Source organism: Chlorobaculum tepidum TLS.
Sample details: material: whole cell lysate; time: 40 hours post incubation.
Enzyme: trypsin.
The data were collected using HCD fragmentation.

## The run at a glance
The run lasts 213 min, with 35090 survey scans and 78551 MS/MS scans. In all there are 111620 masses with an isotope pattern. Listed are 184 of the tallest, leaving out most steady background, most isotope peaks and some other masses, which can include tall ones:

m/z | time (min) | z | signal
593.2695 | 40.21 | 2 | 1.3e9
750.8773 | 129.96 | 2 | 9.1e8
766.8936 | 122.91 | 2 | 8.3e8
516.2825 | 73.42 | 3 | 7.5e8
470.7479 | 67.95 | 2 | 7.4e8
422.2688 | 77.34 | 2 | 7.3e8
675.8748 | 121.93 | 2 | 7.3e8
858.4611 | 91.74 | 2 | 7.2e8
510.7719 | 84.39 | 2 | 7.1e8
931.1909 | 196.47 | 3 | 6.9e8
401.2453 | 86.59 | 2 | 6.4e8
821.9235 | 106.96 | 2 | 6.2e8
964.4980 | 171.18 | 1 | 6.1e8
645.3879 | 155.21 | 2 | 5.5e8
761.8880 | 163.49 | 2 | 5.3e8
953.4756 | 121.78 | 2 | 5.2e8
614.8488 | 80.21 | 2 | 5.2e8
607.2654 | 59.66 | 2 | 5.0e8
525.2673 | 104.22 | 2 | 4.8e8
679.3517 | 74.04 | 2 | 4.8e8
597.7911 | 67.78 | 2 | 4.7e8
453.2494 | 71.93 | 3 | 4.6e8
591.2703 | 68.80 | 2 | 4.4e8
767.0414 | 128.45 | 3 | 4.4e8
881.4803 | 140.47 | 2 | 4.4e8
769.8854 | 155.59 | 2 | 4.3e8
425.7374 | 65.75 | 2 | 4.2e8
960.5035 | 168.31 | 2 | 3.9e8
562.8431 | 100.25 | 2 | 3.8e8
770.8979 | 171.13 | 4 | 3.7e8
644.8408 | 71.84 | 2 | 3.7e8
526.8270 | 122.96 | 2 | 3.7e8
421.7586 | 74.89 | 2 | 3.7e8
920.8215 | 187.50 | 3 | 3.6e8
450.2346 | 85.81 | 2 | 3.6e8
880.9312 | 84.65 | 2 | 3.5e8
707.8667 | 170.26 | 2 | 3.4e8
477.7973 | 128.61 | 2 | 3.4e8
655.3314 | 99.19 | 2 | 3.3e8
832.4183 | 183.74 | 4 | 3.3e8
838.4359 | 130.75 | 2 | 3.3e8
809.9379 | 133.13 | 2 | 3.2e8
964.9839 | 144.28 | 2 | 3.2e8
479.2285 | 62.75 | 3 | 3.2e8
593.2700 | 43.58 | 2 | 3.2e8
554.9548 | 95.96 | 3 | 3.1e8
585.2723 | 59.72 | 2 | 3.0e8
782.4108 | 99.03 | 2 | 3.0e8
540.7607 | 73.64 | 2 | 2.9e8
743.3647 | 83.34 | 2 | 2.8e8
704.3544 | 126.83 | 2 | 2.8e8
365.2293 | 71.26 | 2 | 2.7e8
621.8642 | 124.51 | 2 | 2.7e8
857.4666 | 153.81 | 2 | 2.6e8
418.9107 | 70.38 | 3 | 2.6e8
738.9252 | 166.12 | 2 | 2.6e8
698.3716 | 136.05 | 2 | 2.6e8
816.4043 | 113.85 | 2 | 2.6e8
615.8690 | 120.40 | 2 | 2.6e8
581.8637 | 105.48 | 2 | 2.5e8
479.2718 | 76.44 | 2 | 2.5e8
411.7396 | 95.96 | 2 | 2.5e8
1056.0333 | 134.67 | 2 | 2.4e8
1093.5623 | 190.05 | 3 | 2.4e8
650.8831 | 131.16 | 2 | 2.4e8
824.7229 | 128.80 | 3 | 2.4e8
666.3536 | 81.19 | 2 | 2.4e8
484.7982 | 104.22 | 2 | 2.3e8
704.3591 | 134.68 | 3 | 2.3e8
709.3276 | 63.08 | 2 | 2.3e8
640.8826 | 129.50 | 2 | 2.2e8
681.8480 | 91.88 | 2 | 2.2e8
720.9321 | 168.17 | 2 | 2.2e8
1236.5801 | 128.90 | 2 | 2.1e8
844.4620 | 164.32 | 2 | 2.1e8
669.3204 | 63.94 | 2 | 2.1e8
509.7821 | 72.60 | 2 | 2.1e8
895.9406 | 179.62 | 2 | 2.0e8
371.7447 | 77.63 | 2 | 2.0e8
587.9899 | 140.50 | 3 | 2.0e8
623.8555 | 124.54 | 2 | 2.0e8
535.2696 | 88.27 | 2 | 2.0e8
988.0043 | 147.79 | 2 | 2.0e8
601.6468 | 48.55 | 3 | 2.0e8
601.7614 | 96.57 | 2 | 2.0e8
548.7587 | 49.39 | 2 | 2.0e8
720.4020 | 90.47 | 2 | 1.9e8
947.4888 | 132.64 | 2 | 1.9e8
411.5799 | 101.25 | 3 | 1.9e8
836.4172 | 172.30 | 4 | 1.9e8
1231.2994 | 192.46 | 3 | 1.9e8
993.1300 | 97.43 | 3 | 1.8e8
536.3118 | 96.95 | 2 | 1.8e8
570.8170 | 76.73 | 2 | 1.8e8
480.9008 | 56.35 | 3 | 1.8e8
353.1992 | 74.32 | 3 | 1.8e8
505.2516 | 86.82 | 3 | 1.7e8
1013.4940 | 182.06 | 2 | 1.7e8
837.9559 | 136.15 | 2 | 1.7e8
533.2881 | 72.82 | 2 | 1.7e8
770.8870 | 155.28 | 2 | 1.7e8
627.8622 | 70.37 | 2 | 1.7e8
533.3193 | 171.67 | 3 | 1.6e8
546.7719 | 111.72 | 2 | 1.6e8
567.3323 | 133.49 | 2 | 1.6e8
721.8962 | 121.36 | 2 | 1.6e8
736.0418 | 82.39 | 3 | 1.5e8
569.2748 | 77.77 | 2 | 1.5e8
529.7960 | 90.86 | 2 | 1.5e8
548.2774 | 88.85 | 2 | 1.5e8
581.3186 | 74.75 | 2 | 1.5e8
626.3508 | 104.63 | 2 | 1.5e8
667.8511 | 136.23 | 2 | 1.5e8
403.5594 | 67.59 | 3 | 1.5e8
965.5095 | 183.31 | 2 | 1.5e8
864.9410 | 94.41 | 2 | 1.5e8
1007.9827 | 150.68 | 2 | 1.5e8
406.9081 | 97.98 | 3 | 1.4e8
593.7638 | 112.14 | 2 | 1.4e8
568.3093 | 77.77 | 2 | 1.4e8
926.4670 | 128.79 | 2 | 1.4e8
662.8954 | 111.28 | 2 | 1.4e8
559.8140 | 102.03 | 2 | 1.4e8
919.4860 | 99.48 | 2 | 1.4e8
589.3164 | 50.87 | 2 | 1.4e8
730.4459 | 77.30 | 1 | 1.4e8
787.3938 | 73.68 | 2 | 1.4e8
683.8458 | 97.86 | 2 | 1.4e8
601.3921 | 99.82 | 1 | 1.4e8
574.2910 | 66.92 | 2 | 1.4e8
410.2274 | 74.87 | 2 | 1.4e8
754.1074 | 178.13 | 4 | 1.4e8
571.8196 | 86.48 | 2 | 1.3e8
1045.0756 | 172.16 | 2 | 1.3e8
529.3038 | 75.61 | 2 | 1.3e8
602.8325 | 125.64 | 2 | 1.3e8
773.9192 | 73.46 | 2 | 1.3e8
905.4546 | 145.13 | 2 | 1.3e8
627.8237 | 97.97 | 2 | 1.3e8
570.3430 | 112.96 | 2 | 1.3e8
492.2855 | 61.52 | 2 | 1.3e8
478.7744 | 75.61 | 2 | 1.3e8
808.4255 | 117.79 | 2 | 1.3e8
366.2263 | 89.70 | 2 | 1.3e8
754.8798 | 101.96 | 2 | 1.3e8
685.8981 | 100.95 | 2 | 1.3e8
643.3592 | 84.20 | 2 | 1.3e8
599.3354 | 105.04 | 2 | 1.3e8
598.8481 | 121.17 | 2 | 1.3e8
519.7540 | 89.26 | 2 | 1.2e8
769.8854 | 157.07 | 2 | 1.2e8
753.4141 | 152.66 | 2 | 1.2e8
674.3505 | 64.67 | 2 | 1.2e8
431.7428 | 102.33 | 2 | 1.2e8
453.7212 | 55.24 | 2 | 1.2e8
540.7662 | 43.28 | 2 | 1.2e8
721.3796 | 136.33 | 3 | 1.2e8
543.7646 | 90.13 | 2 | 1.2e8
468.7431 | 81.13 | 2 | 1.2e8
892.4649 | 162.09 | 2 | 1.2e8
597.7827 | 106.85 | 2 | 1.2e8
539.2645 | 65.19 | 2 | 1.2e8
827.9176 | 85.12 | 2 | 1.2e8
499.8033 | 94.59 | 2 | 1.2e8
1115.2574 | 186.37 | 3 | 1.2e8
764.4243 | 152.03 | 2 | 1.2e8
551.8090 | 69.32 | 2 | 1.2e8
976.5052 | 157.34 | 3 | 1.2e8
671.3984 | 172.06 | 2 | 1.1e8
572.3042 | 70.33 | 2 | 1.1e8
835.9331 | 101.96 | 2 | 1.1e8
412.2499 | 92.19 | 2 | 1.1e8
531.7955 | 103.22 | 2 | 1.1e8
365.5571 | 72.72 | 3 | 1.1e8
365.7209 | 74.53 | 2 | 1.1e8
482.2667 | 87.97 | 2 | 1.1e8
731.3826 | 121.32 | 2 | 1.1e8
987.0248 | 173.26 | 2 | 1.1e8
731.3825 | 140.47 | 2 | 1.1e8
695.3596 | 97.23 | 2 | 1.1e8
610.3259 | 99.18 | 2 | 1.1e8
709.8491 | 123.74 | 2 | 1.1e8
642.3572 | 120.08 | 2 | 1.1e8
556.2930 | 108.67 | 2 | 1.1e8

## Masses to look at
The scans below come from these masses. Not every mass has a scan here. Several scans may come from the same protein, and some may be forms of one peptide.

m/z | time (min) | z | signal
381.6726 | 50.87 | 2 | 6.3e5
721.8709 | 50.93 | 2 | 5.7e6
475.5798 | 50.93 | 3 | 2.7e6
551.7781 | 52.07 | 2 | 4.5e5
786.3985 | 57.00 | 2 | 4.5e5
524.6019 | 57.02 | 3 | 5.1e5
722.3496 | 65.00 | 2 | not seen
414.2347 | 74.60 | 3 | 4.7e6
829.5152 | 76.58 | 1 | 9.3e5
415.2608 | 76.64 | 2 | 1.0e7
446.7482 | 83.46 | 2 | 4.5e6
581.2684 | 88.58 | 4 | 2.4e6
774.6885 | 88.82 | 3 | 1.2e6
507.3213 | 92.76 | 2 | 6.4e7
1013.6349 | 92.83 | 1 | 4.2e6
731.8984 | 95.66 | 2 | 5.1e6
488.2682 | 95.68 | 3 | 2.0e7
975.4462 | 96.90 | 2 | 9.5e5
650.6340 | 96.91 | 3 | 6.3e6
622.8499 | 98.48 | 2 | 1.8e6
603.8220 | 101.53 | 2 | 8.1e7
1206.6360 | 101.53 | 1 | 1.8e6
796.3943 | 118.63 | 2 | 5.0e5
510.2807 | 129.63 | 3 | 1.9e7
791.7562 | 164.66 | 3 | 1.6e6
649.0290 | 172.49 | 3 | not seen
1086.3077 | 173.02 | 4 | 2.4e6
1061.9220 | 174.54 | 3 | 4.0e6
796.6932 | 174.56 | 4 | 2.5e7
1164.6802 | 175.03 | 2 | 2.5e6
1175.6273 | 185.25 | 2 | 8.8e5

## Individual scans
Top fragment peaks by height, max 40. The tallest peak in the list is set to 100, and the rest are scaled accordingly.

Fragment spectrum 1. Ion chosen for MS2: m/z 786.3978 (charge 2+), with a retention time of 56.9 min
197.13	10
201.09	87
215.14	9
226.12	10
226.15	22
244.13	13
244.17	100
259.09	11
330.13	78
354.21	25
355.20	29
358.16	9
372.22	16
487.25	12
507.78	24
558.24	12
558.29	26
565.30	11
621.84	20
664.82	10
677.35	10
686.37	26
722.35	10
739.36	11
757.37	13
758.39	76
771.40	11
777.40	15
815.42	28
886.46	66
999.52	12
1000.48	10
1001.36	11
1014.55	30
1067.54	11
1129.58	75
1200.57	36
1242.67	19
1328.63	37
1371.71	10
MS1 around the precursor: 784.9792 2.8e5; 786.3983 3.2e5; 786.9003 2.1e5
Peaks accounted for: 1129.58 (y9); 565.30 (y9^2); 1242.67 (y10); 621.84 (y10^2); 1371.71 (y11); 201.09 (b2); 330.13 (b3); 677.35 (y11-H2O^2); 777.40 (precursor-H2O^2); 355.20 (internal PKE); 358.16 (internal EID)
Candidate peptides:
1. EAELEIDDPKERK (fairly confident, 90%)

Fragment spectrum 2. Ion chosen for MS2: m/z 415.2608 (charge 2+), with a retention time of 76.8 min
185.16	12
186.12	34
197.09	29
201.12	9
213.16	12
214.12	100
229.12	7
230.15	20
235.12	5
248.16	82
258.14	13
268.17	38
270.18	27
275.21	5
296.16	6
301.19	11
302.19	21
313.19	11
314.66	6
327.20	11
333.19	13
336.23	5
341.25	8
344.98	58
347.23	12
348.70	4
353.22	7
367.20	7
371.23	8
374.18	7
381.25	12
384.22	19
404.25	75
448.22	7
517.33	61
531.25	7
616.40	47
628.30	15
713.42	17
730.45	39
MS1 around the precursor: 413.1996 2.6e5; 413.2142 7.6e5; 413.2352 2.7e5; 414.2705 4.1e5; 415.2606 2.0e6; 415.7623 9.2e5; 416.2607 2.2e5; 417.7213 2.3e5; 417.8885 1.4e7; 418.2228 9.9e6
Peaks accounted for: 248.16 (y2); 347.23 (y3); 404.25 (y4); 517.33 (y5); 616.40 (y6); 730.45 (y7); 214.12 (b2); 313.19 (b3); 230.15 (y2-H2O); 713.42 (y7-NH3); 197.09 (b2-NH3); 296.16 (b3-NH3); 186.12 (a2); 185.16 (internal VL-CO); 201.12 (internal VT); 213.16 (internal VL); 258.14 (internal GVT); 270.18 (internal VLG); 327.20 (internal NVL); 371.23 (internal LGVT); 384.22 (internal NVLG)
Candidate peptides:
1. VNVLGVTK (confident, 99%)

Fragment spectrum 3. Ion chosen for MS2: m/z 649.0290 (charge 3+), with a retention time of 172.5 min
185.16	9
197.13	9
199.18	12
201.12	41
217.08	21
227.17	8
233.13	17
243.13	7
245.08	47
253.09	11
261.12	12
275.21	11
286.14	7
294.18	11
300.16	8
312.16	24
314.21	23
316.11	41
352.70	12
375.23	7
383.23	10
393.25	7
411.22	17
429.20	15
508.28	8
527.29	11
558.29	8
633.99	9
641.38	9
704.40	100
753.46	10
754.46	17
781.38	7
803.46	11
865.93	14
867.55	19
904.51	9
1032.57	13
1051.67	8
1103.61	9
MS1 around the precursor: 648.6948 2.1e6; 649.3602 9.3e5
Peaks accounted for: 294.18 (y2); 393.25 (y3); 197.13 (y3^2); 508.28 (y4); 704.40 (y6); 352.70 (y6^2); 803.46 (y7); 904.51 (y8); 1032.57 (y10); 1103.61 (y11); 201.12 (b2); 314.21 (b3); 286.14 (internal VGE); 300.16 (internal GEL); 312.16 (internal PVD); 411.22 (internal VPVD); 429.20 (internal GELE); 558.29 (internal PVDVF)
Candidate peptides:
1. SLIVGELEAGATVPVDVFK selected as M+1 (confident, 99%)

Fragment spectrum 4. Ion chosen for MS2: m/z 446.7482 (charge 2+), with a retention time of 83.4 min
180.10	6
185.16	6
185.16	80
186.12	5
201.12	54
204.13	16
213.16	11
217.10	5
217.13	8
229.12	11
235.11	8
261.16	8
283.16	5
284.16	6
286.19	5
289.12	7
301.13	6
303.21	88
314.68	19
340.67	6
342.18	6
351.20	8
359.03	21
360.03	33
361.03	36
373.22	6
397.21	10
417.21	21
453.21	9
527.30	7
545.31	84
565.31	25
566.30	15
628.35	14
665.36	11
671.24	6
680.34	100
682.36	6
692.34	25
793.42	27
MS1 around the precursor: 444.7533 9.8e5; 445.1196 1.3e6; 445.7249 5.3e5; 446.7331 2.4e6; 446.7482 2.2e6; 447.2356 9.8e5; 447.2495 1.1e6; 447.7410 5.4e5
Peaks accounted for: no assignments
Candidate peptides: unidentified

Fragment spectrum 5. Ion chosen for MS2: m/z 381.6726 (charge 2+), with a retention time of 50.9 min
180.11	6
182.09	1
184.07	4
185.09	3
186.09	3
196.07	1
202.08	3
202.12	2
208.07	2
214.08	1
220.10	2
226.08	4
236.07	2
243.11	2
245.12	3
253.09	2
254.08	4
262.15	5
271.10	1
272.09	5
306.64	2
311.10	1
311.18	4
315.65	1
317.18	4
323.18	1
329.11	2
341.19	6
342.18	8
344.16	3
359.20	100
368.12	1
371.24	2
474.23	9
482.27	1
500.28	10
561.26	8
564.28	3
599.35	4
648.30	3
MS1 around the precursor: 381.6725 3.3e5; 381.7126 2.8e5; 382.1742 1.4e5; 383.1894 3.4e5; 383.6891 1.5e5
Peaks accounted for: 262.15 (y2); 359.20 (y3); 474.23 (y4); 561.26 (y5); 648.30 (y6); 202.08 (b3); 245.12 (y2-NH3); 341.19 (y3-H2O); 342.18 (y3-NH3); 315.65 (y6-H2O^2); 344.16 (y7-H2O^2); 184.07 (b3-H2O); 271.10 (b4-H2O); 185.09 (internal PS)
Candidate peptides:
1. GGSSDPSR (confident, 99%)

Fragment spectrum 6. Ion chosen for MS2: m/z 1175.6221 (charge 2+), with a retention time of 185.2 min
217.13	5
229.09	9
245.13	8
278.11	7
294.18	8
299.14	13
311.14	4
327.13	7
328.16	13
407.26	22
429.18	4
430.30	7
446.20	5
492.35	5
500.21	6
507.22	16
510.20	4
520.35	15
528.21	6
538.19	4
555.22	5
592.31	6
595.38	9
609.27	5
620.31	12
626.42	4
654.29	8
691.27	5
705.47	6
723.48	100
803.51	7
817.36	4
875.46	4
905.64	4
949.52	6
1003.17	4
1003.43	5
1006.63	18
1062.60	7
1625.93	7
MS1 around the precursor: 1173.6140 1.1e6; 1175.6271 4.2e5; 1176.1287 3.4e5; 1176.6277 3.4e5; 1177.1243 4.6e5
Peaks accounted for: 430.30 (y4); 626.42 (y6); 723.48 (y7); 1006.63 (y10); 1625.93 (y15); 327.13 (b2); 555.22 (b4); 654.29 (b5); 538.19 (b4-NH3); 299.14 (a2); 217.13 (internal PF-CO); 229.09 (internal NN); 245.13 (internal PF); 278.11 (internal YN); 294.18 (internal VPP); 328.16 (internal NNV); 407.26 (internal PPVL); 507.22 (internal PFFD); 520.35 (internal PPVLL); 620.31 (internal PFFDL)
Candidate peptides:
1. YYNNVAPFFDLPSVPPVLLGK (fairly confident, 90%)

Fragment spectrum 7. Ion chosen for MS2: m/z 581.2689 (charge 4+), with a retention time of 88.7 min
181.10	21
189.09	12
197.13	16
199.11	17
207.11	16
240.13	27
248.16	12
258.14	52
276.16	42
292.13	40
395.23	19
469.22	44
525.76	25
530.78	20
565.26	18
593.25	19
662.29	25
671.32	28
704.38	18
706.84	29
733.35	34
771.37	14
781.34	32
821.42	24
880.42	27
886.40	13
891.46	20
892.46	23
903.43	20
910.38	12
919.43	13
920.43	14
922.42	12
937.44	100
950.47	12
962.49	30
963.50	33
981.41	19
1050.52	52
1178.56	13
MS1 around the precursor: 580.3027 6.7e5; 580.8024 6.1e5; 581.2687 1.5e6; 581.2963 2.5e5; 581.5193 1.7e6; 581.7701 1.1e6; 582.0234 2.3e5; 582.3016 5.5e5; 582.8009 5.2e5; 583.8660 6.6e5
Peaks accounted for: 276.16 (y2); 733.35 (y6); 880.42 (y7); 937.44 (y8); 469.22 (y8^2); 1050.52 (y9); 525.76 (y9^2); 671.32 (y11^2); 706.84 (y12^2); 771.37 (y13^2); 189.09 (b2); 781.34 (b7); 910.38 (b8); 981.41 (b9); 258.14 (y2-H2O); 919.43 (y8-H2O); 292.13 (internal YQ); 920.43 (y8-H2O iso1)
Candidate peptides:
1. STEKDGYEAYQLGFGERDEK (confident, 99%)

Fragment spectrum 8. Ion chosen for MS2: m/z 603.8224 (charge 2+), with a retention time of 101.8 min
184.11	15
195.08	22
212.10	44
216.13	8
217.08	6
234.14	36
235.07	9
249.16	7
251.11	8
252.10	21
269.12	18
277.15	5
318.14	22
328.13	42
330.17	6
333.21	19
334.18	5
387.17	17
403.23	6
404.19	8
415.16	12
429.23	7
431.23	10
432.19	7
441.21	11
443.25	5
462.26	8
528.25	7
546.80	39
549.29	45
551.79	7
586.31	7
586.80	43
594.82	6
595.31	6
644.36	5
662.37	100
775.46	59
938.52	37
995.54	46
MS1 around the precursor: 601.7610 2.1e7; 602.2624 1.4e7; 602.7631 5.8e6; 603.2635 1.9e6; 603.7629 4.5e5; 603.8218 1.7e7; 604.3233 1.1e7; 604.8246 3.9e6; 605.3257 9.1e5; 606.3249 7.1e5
Peaks accounted for: 234.14 (y2); 333.21 (y3); 462.26 (y4); 549.29 (y5); 662.37 (y6); 775.46 (y7); 938.52 (y8); 995.54 (y9); 546.80 (y10^2); 212.10 (b2); 269.12 (b3); 432.19 (b4); 216.13 (y2-H2O); 644.36 (y6-H2O); 195.08 (b2-NH3); 251.11 (b3-H2O); 252.10 (b3-NH3); 415.16 (b4-NH3); 528.25 (b5-NH3); 184.11 (a2); 404.19 (a4); 594.82 (precursor-H2O^2); 595.31 (precursor-NH3^2); 217.08 (internal SE); 249.16 (internal YI-CO); 277.15 (internal YI); 318.14 (internal PGY); 330.17 (internal LSE); 334.18 (internal GYI); 429.23 (internal LSEV); 431.23 (internal PGYI); 443.25 (internal ILSE)
Candidate peptides:
1. NPGYILSEVSK (confident, 99%)

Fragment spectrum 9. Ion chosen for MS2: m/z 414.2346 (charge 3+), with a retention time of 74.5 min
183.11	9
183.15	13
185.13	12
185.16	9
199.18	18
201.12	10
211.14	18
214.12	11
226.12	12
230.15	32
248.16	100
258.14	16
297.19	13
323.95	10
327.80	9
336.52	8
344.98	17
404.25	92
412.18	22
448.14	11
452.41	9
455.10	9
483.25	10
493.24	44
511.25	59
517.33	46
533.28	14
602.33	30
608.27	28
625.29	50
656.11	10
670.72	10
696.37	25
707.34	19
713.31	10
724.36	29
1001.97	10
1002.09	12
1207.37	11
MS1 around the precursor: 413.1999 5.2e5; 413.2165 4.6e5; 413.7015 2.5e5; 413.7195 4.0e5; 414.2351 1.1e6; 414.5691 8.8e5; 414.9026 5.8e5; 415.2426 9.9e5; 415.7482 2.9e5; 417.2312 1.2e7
Compared with scan 2, the neutral mass is about 411.17 Da heavier. Shared peaks include that scan's y2, y4 and y5. Moved by the same mass: that scan's b2 to 625.29 (b6 here), b3 to 724.36 (b7 here).
Peaks accounted for: 248.16 (y2); 404.25 (y4); 517.33 (y5); 412.18 (b4); 511.25 (b5); 625.29 (b6); 724.36 (b7); 230.15 (y2-H2O); 493.24 (b5-H2O); 608.27 (b6-NH3); 707.34 (b7-NH3); 483.25 (a5); 696.37 (a7); 183.11 (internal VT-H2O); 201.12 (internal VT); 214.12 (internal VN); 258.14 (internal GVT)
Candidate peptides:
1. [Glu->pyro-Glu]-EGDKVNVLGVTK (leaning, 70%)
2. other (doubtful, 30%)

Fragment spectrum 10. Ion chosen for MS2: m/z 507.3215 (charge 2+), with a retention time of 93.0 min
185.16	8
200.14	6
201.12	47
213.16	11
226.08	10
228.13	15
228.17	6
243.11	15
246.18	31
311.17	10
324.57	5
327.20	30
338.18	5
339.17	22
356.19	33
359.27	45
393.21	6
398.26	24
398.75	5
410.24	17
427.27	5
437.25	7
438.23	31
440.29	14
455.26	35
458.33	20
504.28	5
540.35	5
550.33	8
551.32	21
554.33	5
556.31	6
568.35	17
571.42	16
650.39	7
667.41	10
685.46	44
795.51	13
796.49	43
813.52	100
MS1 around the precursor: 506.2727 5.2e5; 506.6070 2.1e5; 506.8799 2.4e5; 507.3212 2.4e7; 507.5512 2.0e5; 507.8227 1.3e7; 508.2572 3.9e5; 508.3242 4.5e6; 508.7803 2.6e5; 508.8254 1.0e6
Peaks accounted for: 246.18 (y2); 359.27 (y3); 458.33 (y4); 571.42 (y5); 685.46 (y6); 813.52 (y7); 201.12 (b2); 556.31 (b5); 228.17 (y2-H2O); 796.49 (y7-NH3); 398.75 (y7-NH3^2); 311.17 (b3-H2O); 185.16 (internal LV-CO); 200.14 (internal VQ-CO); 213.16 (internal LV); 228.13 (internal VQ); 243.11 (internal QN); 327.20 (internal NLV); 356.19 (internal QNL); 440.29 (internal NLVI); 455.26 (internal VQNL)
Candidate peptides:
1. TVQNLVIVK (confident, 99%)

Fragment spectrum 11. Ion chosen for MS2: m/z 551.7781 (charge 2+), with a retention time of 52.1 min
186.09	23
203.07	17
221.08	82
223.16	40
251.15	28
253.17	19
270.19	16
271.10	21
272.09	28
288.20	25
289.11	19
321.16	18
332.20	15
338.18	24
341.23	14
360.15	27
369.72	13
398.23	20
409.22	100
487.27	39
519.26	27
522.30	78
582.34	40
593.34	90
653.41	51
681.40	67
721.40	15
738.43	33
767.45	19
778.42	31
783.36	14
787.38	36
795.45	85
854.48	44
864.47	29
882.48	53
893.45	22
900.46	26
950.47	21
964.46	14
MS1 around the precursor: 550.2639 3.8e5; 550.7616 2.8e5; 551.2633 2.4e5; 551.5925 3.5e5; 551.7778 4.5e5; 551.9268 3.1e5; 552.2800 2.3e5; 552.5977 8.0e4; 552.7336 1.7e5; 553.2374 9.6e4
Peaks accounted for: 221.08 (y2); 270.19 (b2); 341.23 (b3); 582.34 (b6); 681.40 (b7); 738.43 (b8); 369.72 (b8^2); 795.45 (b9); 398.23 (b9^2); 882.48 (b10); 203.07 (y2-H2O); 253.17 (b2-NH3); 332.20 (b7-H2O^2); 721.40 (b8-NH3); 778.42 (b9-NH3); 864.47 (b10-H2O); 653.41 (a7); 767.45 (a9); 854.48 (a10); 289.11 (internal GGSS)
Candidate peptides:
1. LRAPGSVGGSSD (confident, 99%)

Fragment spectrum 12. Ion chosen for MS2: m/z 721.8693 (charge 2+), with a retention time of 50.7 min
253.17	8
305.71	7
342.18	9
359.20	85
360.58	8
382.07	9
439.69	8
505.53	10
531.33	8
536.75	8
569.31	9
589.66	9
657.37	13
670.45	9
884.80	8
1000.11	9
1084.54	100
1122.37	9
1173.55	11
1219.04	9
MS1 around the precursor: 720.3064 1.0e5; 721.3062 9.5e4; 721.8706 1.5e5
Peaks accounted for: 359.20 (y3); 1173.55 (y13); 1084.54 (b12); 342.18 (y3-NH3); 253.17 (b2-NH3)
Candidate peptides:
1. LRAPGSVGGSSDPSR (tentative, 60%)
2. other (tentative, 40%)

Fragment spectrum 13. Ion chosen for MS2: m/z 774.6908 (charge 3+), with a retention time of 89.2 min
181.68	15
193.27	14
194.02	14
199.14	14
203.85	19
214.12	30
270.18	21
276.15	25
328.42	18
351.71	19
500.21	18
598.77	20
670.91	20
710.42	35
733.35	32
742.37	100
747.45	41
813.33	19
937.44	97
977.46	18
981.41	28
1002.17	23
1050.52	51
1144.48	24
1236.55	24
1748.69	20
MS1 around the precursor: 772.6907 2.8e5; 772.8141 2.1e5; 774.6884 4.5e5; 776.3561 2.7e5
Same neutral mass as scan 7, at another charge. Recurring here: that scan's b9, y2, y6, y8 and y9.
Peaks accounted for: 276.15 (y2); 733.35 (y6); 937.44 (y8); 1050.52 (y9); 981.41 (b9); 1144.48 (b10)
Candidate peptides:
1. STEKDGYEAYQLGFGERDEK (fairly confident, 90%)

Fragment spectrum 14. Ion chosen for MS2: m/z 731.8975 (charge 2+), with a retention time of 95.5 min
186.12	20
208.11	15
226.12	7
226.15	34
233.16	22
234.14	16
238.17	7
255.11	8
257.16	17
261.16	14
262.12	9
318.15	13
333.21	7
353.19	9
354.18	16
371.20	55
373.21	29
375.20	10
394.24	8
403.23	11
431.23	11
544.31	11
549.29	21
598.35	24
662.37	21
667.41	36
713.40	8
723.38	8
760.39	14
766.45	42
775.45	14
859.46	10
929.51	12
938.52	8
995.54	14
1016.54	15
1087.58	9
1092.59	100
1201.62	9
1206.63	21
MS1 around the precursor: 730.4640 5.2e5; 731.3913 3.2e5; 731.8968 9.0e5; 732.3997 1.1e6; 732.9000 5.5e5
Relative to scan 8, this peptide measures about 256.15 Da heavier. Shared peaks include scan 8's y2, y3, y5, y6, y7, y8 and y9.
Peaks accounted for: 234.14 (y2); 333.21 (y3); 549.29 (y5); 662.37 (y6); 775.45 (y7); 938.52 (y8); 995.54 (y9); 1092.59 (y10); 1206.63 (y11); 257.16 (b3); 371.20 (b4); 353.19 (b4-H2O); 354.18 (b4-NH3); 723.38 (precursor-NH3^2); 186.12 (internal GK); 318.15 (internal PGY); 431.23 (internal PGYI); 544.31 (internal PGYIL)
Candidate peptides:
1. AGKNPGYILSEVSK (confident, 99%)

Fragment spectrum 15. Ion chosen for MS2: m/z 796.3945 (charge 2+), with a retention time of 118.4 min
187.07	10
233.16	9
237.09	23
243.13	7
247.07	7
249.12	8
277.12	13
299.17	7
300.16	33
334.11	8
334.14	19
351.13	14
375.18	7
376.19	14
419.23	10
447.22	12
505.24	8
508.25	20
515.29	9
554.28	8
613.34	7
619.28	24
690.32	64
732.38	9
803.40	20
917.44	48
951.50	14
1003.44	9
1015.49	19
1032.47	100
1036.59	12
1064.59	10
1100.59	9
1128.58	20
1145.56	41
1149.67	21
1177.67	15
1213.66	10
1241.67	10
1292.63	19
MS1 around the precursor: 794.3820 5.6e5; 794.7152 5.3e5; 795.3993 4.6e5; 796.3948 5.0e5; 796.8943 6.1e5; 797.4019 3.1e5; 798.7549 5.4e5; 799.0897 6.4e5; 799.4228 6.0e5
Peaks accounted for: 376.19 (y3); 505.24 (y4); 619.28 (y5); 690.32 (y6); 803.40 (y7); 917.44 (y8); 1032.47 (y9); 1145.56 (y10); 1292.63 (y11); 300.16 (b3); 447.22 (b4); 419.23 (a4); 187.07 (internal GE); 249.12 (internal EF-CO); 277.12 (internal EF); 299.17 (internal NLA); 334.14 (internal GEF)
Candidate peptides:
1. LGEFIDNLANENSR (fairly confident, 90%)
Further peaks fit a co-eluting peptide: AM[Oxidation]RPSGTLNAIINAM[Oxidation] (2+, m/z 796.40): 237.09 (y2); 351.13 (y3); 375.18 (b3); 1015.49 (b10); 1128.58 (b11); 1241.67 (b12)

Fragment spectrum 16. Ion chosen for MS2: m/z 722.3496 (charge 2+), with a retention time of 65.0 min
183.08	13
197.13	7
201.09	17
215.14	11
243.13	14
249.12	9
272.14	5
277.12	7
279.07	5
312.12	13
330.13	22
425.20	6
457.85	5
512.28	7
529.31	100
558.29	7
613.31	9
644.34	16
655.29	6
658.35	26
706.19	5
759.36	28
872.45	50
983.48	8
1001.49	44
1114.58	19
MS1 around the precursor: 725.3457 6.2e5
Relative to scan 1, the neutral mass is about 128.10 Da lighter. Recurring here: scan 1's b2 and b3. Shifted by that mass: scan 1's y9 to 1001.49 (y8 here), y10 to 1114.58 (y9 here).
Peaks accounted for: 529.31 (y4); 644.34 (y5); 759.36 (y6); 872.45 (y7); 1001.49 (y8); 1114.58 (y9); 201.09 (b2); 330.13 (b3); 512.28 (y4-NH3); 983.48 (y8-H2O); 613.31 (y10-H2O^2); 183.08 (b2-H2O); 312.12 (b3-H2O); 425.20 (b4-H2O); 215.14 (internal EL-CO); 243.13 (internal EL)
Candidate peptides:
1. EAELEIDDPKER (confident, 99%)

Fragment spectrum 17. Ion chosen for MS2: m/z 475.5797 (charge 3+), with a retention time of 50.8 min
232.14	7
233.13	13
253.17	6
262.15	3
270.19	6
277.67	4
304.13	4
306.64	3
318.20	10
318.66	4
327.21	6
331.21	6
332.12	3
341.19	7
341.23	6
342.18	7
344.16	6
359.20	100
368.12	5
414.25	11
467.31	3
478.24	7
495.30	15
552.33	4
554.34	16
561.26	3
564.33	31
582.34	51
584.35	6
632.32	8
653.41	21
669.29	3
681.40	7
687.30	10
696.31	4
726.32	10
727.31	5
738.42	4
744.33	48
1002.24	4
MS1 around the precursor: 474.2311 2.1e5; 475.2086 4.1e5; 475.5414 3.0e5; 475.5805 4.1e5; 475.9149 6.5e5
Against scan 11, the neutral mass is about 322.18 Da heavier. The peaks in common include scan 11's b2, b3, b6, b7 and b8.
Peaks accounted for: 262.15 (y2); 359.20 (y3); 561.26 (y5); 687.30 (y7); 344.16 (y7^2); 744.33 (y8); 270.19 (b2); 341.23 (b3); 495.30 (b5); 582.34 (b6); 681.40 (b7); 738.42 (b8); 341.19 (y3-H2O); 342.18 (y3-NH3); 306.64 (y6-H2O^2); 669.29 (y7-H2O); 726.32 (y8-H2O); 727.31 (y8-NH3); 253.17 (b2-NH3); 564.33 (b6-H2O); 467.31 (a5); 554.34 (a6); 653.41 (a7)
Candidate peptides:
1. LRAPGSVGGS[Dehydrated]SDPSR (leaning, 70%)
2. LRAPGSVGGSSD[Dehydrated]PSR (doubtful, 10%)
3. LRAPGSVGGSS[Dehydrated]DPSR (doubtful, 5%)

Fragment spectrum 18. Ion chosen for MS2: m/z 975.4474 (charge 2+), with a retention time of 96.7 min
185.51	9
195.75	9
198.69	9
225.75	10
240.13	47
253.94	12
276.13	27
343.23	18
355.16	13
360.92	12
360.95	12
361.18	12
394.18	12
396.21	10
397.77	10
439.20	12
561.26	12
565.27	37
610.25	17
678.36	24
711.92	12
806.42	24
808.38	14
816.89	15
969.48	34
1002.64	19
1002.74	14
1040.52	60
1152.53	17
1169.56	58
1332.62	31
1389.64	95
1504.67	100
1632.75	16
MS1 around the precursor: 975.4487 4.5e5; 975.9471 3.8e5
Compared with scan 7, this peptide measures about 372.17 Da lighter. Shifted by that mass: scan 7's y6 to 361.18 (y3 here), y8 to 565.27 (y5 here), y9 to 678.36 (y6 here).
Peaks accounted for: 361.18 (y3); 565.27 (y5); 678.36 (y6); 806.42 (y7); 969.48 (y8); 1040.52 (y9); 1169.56 (y10); 1332.62 (y11); 1389.64 (y12); 1504.67 (y13); 1632.75 (y14); 816.89 (y14^2); 561.26 (b5); 1152.53 (y10-NH3); 808.38 (y14-NH3^2)
Candidate peptides:
1. STEKDGYEAYQLGFGER (confident, 99%)

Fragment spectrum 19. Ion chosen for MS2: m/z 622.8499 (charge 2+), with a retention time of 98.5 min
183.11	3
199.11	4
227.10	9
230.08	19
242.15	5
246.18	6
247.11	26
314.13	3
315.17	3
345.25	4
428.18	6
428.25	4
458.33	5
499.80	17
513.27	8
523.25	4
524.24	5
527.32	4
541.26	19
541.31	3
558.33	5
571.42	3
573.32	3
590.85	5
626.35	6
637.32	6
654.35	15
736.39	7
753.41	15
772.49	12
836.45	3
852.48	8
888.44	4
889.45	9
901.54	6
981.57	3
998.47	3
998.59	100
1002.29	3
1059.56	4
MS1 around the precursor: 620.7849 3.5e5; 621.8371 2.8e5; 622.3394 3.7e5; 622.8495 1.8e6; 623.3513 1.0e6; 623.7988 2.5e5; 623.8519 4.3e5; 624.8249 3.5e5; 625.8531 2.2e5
Peaks accounted for: 246.18 (y2); 345.25 (y3); 458.33 (y4); 571.42 (y5); 772.49 (y7); 901.54 (y8); 998.59 (y9); 499.80 (y9^2); 573.32 (y10^2); 247.11 (b2); 981.57 (y9-NH3); 183.11 (b2-CH4SO); 836.45 (b8-CH4SO); 590.85 (precursor-CH4SO^2); 199.11 (internal PE-CO); 227.10 (internal PE); 314.13 (internal PES); 315.17 (internal SNL); 428.18 (internal PESN); 428.25 (internal SNLI); 541.26 (internal PESNL); 654.35 (internal PESNLI)
Candidate peptides:
1. VM[Oxidation]PESNLIVVK (confident, 99%)

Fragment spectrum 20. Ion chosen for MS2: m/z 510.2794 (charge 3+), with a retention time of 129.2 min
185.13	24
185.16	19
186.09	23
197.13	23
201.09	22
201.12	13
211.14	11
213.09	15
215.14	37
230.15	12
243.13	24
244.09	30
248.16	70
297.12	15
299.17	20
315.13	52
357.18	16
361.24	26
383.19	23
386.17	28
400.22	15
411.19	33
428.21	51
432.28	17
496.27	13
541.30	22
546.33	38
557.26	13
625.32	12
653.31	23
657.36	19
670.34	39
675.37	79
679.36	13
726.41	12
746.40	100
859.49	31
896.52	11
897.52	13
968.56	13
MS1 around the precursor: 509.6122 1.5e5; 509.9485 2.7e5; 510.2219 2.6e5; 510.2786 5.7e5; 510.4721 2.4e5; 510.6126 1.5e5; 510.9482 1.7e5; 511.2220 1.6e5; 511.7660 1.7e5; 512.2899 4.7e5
Peaks accounted for: 248.16 (y2); 361.24 (y3); 432.28 (y4); 546.33 (y5); 675.37 (y6); 746.40 (y7); 859.49 (y8); 185.13 (b2); 299.17 (b3); 428.21 (b4); 541.30 (b5); 670.34 (b6); 230.15 (y2-H2O); 657.36 (y6-H2O); 411.19 (b4-NH3); 653.31 (b6-NH3); 400.22 (a4); 186.09 (internal AN); 197.13 (internal IT-H2O); 201.09 (internal AE); 215.14 (internal IT); 243.13 (internal EL); 244.09 (internal NE); 297.12 (internal ANE-H2O); 315.13 (internal ANE); 357.18 (internal NEL); 386.17 (internal AENA)
Candidate peptides:
1. LANELELAENAITK (confident, 99%)

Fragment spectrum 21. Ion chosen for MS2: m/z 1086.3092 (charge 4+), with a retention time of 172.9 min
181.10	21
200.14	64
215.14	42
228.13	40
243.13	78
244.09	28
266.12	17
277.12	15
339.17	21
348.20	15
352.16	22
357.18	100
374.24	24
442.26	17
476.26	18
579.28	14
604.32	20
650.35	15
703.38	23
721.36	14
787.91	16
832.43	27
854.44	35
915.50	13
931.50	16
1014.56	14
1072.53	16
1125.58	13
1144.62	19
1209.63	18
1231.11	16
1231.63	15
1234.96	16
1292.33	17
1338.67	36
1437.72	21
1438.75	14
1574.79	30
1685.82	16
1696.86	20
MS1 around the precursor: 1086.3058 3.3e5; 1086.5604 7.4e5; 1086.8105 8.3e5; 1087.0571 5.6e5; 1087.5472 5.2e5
Peaks accounted for: 374.24 (y3); 650.35 (y5); 854.44 (y7); 1209.63 (y10); 1338.67 (y11); 1574.79 (y13); 787.91 (y13^2); 243.13 (b2); 357.18 (b3); 1231.63 (b33^3); 1685.82 (y14-NH3); 339.17 (b3-H2O); 215.14 (a2); 200.14 (internal NI-CO); 228.13 (internal NI); 244.09 (internal EN); 266.12 (internal HQ); 277.12 (internal FE); 348.20 (internal PIH); 476.26 (internal PIHQ); 604.32 (internal PIHQQ); 703.38 (internal PIHQQV)
Candidate peptides:
1. LENIGNPTIPIHQQVEVNVSQETVQHVENLQGFFENLK (tentative, 60%)
2. other (tentative, 40%)

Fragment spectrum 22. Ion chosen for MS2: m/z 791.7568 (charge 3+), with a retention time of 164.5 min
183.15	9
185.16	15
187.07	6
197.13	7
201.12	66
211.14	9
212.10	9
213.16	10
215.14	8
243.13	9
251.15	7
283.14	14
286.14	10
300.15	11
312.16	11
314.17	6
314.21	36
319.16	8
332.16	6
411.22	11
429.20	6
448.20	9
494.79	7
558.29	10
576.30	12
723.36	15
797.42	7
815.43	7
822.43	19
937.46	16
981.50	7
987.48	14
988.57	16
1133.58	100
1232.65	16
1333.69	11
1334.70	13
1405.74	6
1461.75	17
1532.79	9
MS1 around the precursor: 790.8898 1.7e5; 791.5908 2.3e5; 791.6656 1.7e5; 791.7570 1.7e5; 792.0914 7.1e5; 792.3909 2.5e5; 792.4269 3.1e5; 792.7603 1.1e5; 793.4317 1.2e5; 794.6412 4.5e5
Peaks accounted for: 319.16 (y3); 448.20 (y4); 576.30 (y5); 723.36 (y6); 822.43 (y7); 937.46 (y8); 1133.58 (y10); 1232.65 (y11); 1333.69 (y12); 1461.75 (y14); 1532.79 (y15); 201.12 (b2); 314.21 (b3); 558.29 (y5-H2O); 185.16 (internal IV-CO); 187.07 (internal GE); 197.13 (internal VP); 213.16 (internal IV); 215.14 (internal EL-CO); 243.13 (internal EL); 286.14 (internal VGE); 300.15 (internal GEL); 312.16 (internal PVD); 314.17 (internal LEA); 411.22 (internal VPVD); 429.20 (internal GELE); 1334.70 (y12 iso1)
Candidate peptides:
1. SLIVGELEAGATVPVDVFKEGDK (confident, 99%)

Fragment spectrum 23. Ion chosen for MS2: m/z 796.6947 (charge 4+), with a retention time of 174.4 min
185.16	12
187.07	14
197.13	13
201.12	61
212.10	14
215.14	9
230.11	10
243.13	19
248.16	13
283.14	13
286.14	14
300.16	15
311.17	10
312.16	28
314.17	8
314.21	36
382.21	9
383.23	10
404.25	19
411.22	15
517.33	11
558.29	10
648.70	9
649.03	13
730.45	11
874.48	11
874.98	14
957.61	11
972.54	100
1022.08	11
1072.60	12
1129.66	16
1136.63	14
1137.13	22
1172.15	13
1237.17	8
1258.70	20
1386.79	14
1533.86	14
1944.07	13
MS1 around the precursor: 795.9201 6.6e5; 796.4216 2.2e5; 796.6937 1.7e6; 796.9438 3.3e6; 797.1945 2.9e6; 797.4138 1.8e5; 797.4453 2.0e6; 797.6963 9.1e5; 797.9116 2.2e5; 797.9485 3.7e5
Relative to scan 22, the neutral mass is about 810.50 Da heavier. The peaks in common include that scan's b2 and b3. Moved by the same mass: that scan's y3 to 1129.66 (y11 here), y4 to 1258.70 (y12 here), y5 to 1386.79 (y13 here), y6 to 1533.86 (y14 here), y10 to 1944.07 (y18 here).
Peaks accounted for: 248.16 (y2); 404.25 (y4); 517.33 (y5); 730.45 (y7); 957.61 (y9); 1129.66 (y11); 1258.70 (y12); 1386.79 (y13); 1533.86 (y14); 874.48 (y16^2); 1944.07 (y18); 972.54 (y18^2); 648.70 (y18^3); 1022.08 (y19^2); 1072.60 (y20^2); 1136.63 (y22^2); 1172.15 (y23^2); 201.12 (b2); 314.21 (b3); 187.07 (internal GE); 197.13 (internal VP); 212.10 (internal GAT-H2O); 215.14 (internal EL-CO); 230.11 (internal GAT); 243.13 (internal EL); 286.14 (internal VGE); 300.16 (internal GEL); 312.16 (internal PVD); 314.17 (internal LEA); 411.22 (internal VPVD); 558.29 (internal PVDVF); 649.03 (y18^3 iso1); 874.98 (y16^2 iso1); 1137.13 (y22^2 iso1)
Candidate peptides:
1. SLIVGELEAGATVPVDVFKEGDKVNVLGVTK (confident, 99%)

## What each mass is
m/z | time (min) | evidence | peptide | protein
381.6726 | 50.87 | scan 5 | GGSSDPSR | rplC
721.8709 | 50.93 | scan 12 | LRAPGSVGGSSDPSR (uncertain) | rplC, if the peptide is right
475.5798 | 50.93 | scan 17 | LRAPGSVGGS[Dehydrated]SDPSR (site uncertain) | rplC
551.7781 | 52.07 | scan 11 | LRAPGSVGGSSD | rplC
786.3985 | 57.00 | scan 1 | EAELEIDDPKERK | non-specific serine/threonine protein kinase (Q8KC98)
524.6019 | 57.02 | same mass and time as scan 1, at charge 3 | EAELEIDDPKERK | non-specific serine/threonine protein kinase (Q8KC98)
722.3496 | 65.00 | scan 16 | EAELEIDDPKER | non-specific serine/threonine protein kinase (Q8KC98)
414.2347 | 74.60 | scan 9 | [Glu->pyro-Glu]-EGDKVNVLGVTK (uncertain) | rplC, if the peptide is right
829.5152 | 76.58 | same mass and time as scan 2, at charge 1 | VNVLGVTK | rplC
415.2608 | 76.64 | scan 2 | VNVLGVTK | rplC
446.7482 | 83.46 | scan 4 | unassigned | -
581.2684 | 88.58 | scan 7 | STEKDGYEAYQLGFGERDEK | rplC
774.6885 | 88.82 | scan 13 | STEKDGYEAYQLGFGERDEK | rplC
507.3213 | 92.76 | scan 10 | TVQNLVIVK | rplC
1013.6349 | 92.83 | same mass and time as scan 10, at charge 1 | TVQNLVIVK | rplC
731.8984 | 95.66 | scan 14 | AGKNPGYILSEVSK | rplC
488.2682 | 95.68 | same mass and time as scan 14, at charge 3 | AGKNPGYILSEVSK | rplC
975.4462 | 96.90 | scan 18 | STEKDGYEAYQLGFGER | rplC
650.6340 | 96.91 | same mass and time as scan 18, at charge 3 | STEKDGYEAYQLGFGER | rplC
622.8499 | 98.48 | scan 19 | VM[Oxidation]PESNLIVVK | rplC
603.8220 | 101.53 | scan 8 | NPGYILSEVSK | rplC
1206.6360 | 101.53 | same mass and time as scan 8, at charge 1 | NPGYILSEVSK | rplC
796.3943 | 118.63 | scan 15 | LGEFIDNLANENSR | non-specific serine/threonine protein kinase (Q8KC98)
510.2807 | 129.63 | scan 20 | LANELELAENAITK | non-specific serine/threonine protein kinase (Q8KC98)
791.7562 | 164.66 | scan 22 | SLIVGELEAGATVPVDVFKEGDK | rplC
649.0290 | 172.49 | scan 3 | SLIVGELEAGATVPVDVFK selected as M+1 | rplC
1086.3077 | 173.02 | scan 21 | LENIGNPTIPIHQQVEVNVSQETVQHVENLQGFFENLK (uncertain) | non-specific serine/threonine protein kinase (Q8KC98), if the peptide is right
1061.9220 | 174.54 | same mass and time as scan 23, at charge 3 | SLIVGELEAGATVPVDVFKEGDKVNVLGVTK | rplC
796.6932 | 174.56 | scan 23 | SLIVGELEAGATVPVDVFKEGDKVNVLGVTK | rplC
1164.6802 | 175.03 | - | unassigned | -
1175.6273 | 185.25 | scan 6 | YYNNVAPFFDLPSVPPVLLGK | non-specific serine/threonine protein kinase (Q8KC98)

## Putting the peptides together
- Scans 1, 6, 15, 16 and 20: 5 peptides of non-specific serine/threonine protein kinase (CT1526, Q8KC98). These scans cover residues 998-1010, 1012-1025, 1045-1058 and 1079-1099 of its 1102 residues. Scan 21 may belong here too.
- Scans 2, 3, 5, 7, 8, 10, 11, 13, 14, 17, 18, 19, 22 and 23: 13 peptides of Large ribosomal subunit protein uL3 (rplC, Q8KAH2). These scans cover residues 39-58, 71-115, 141-155 and 172-191 of its 209 residues. Scans 9 and 12 may belong here too.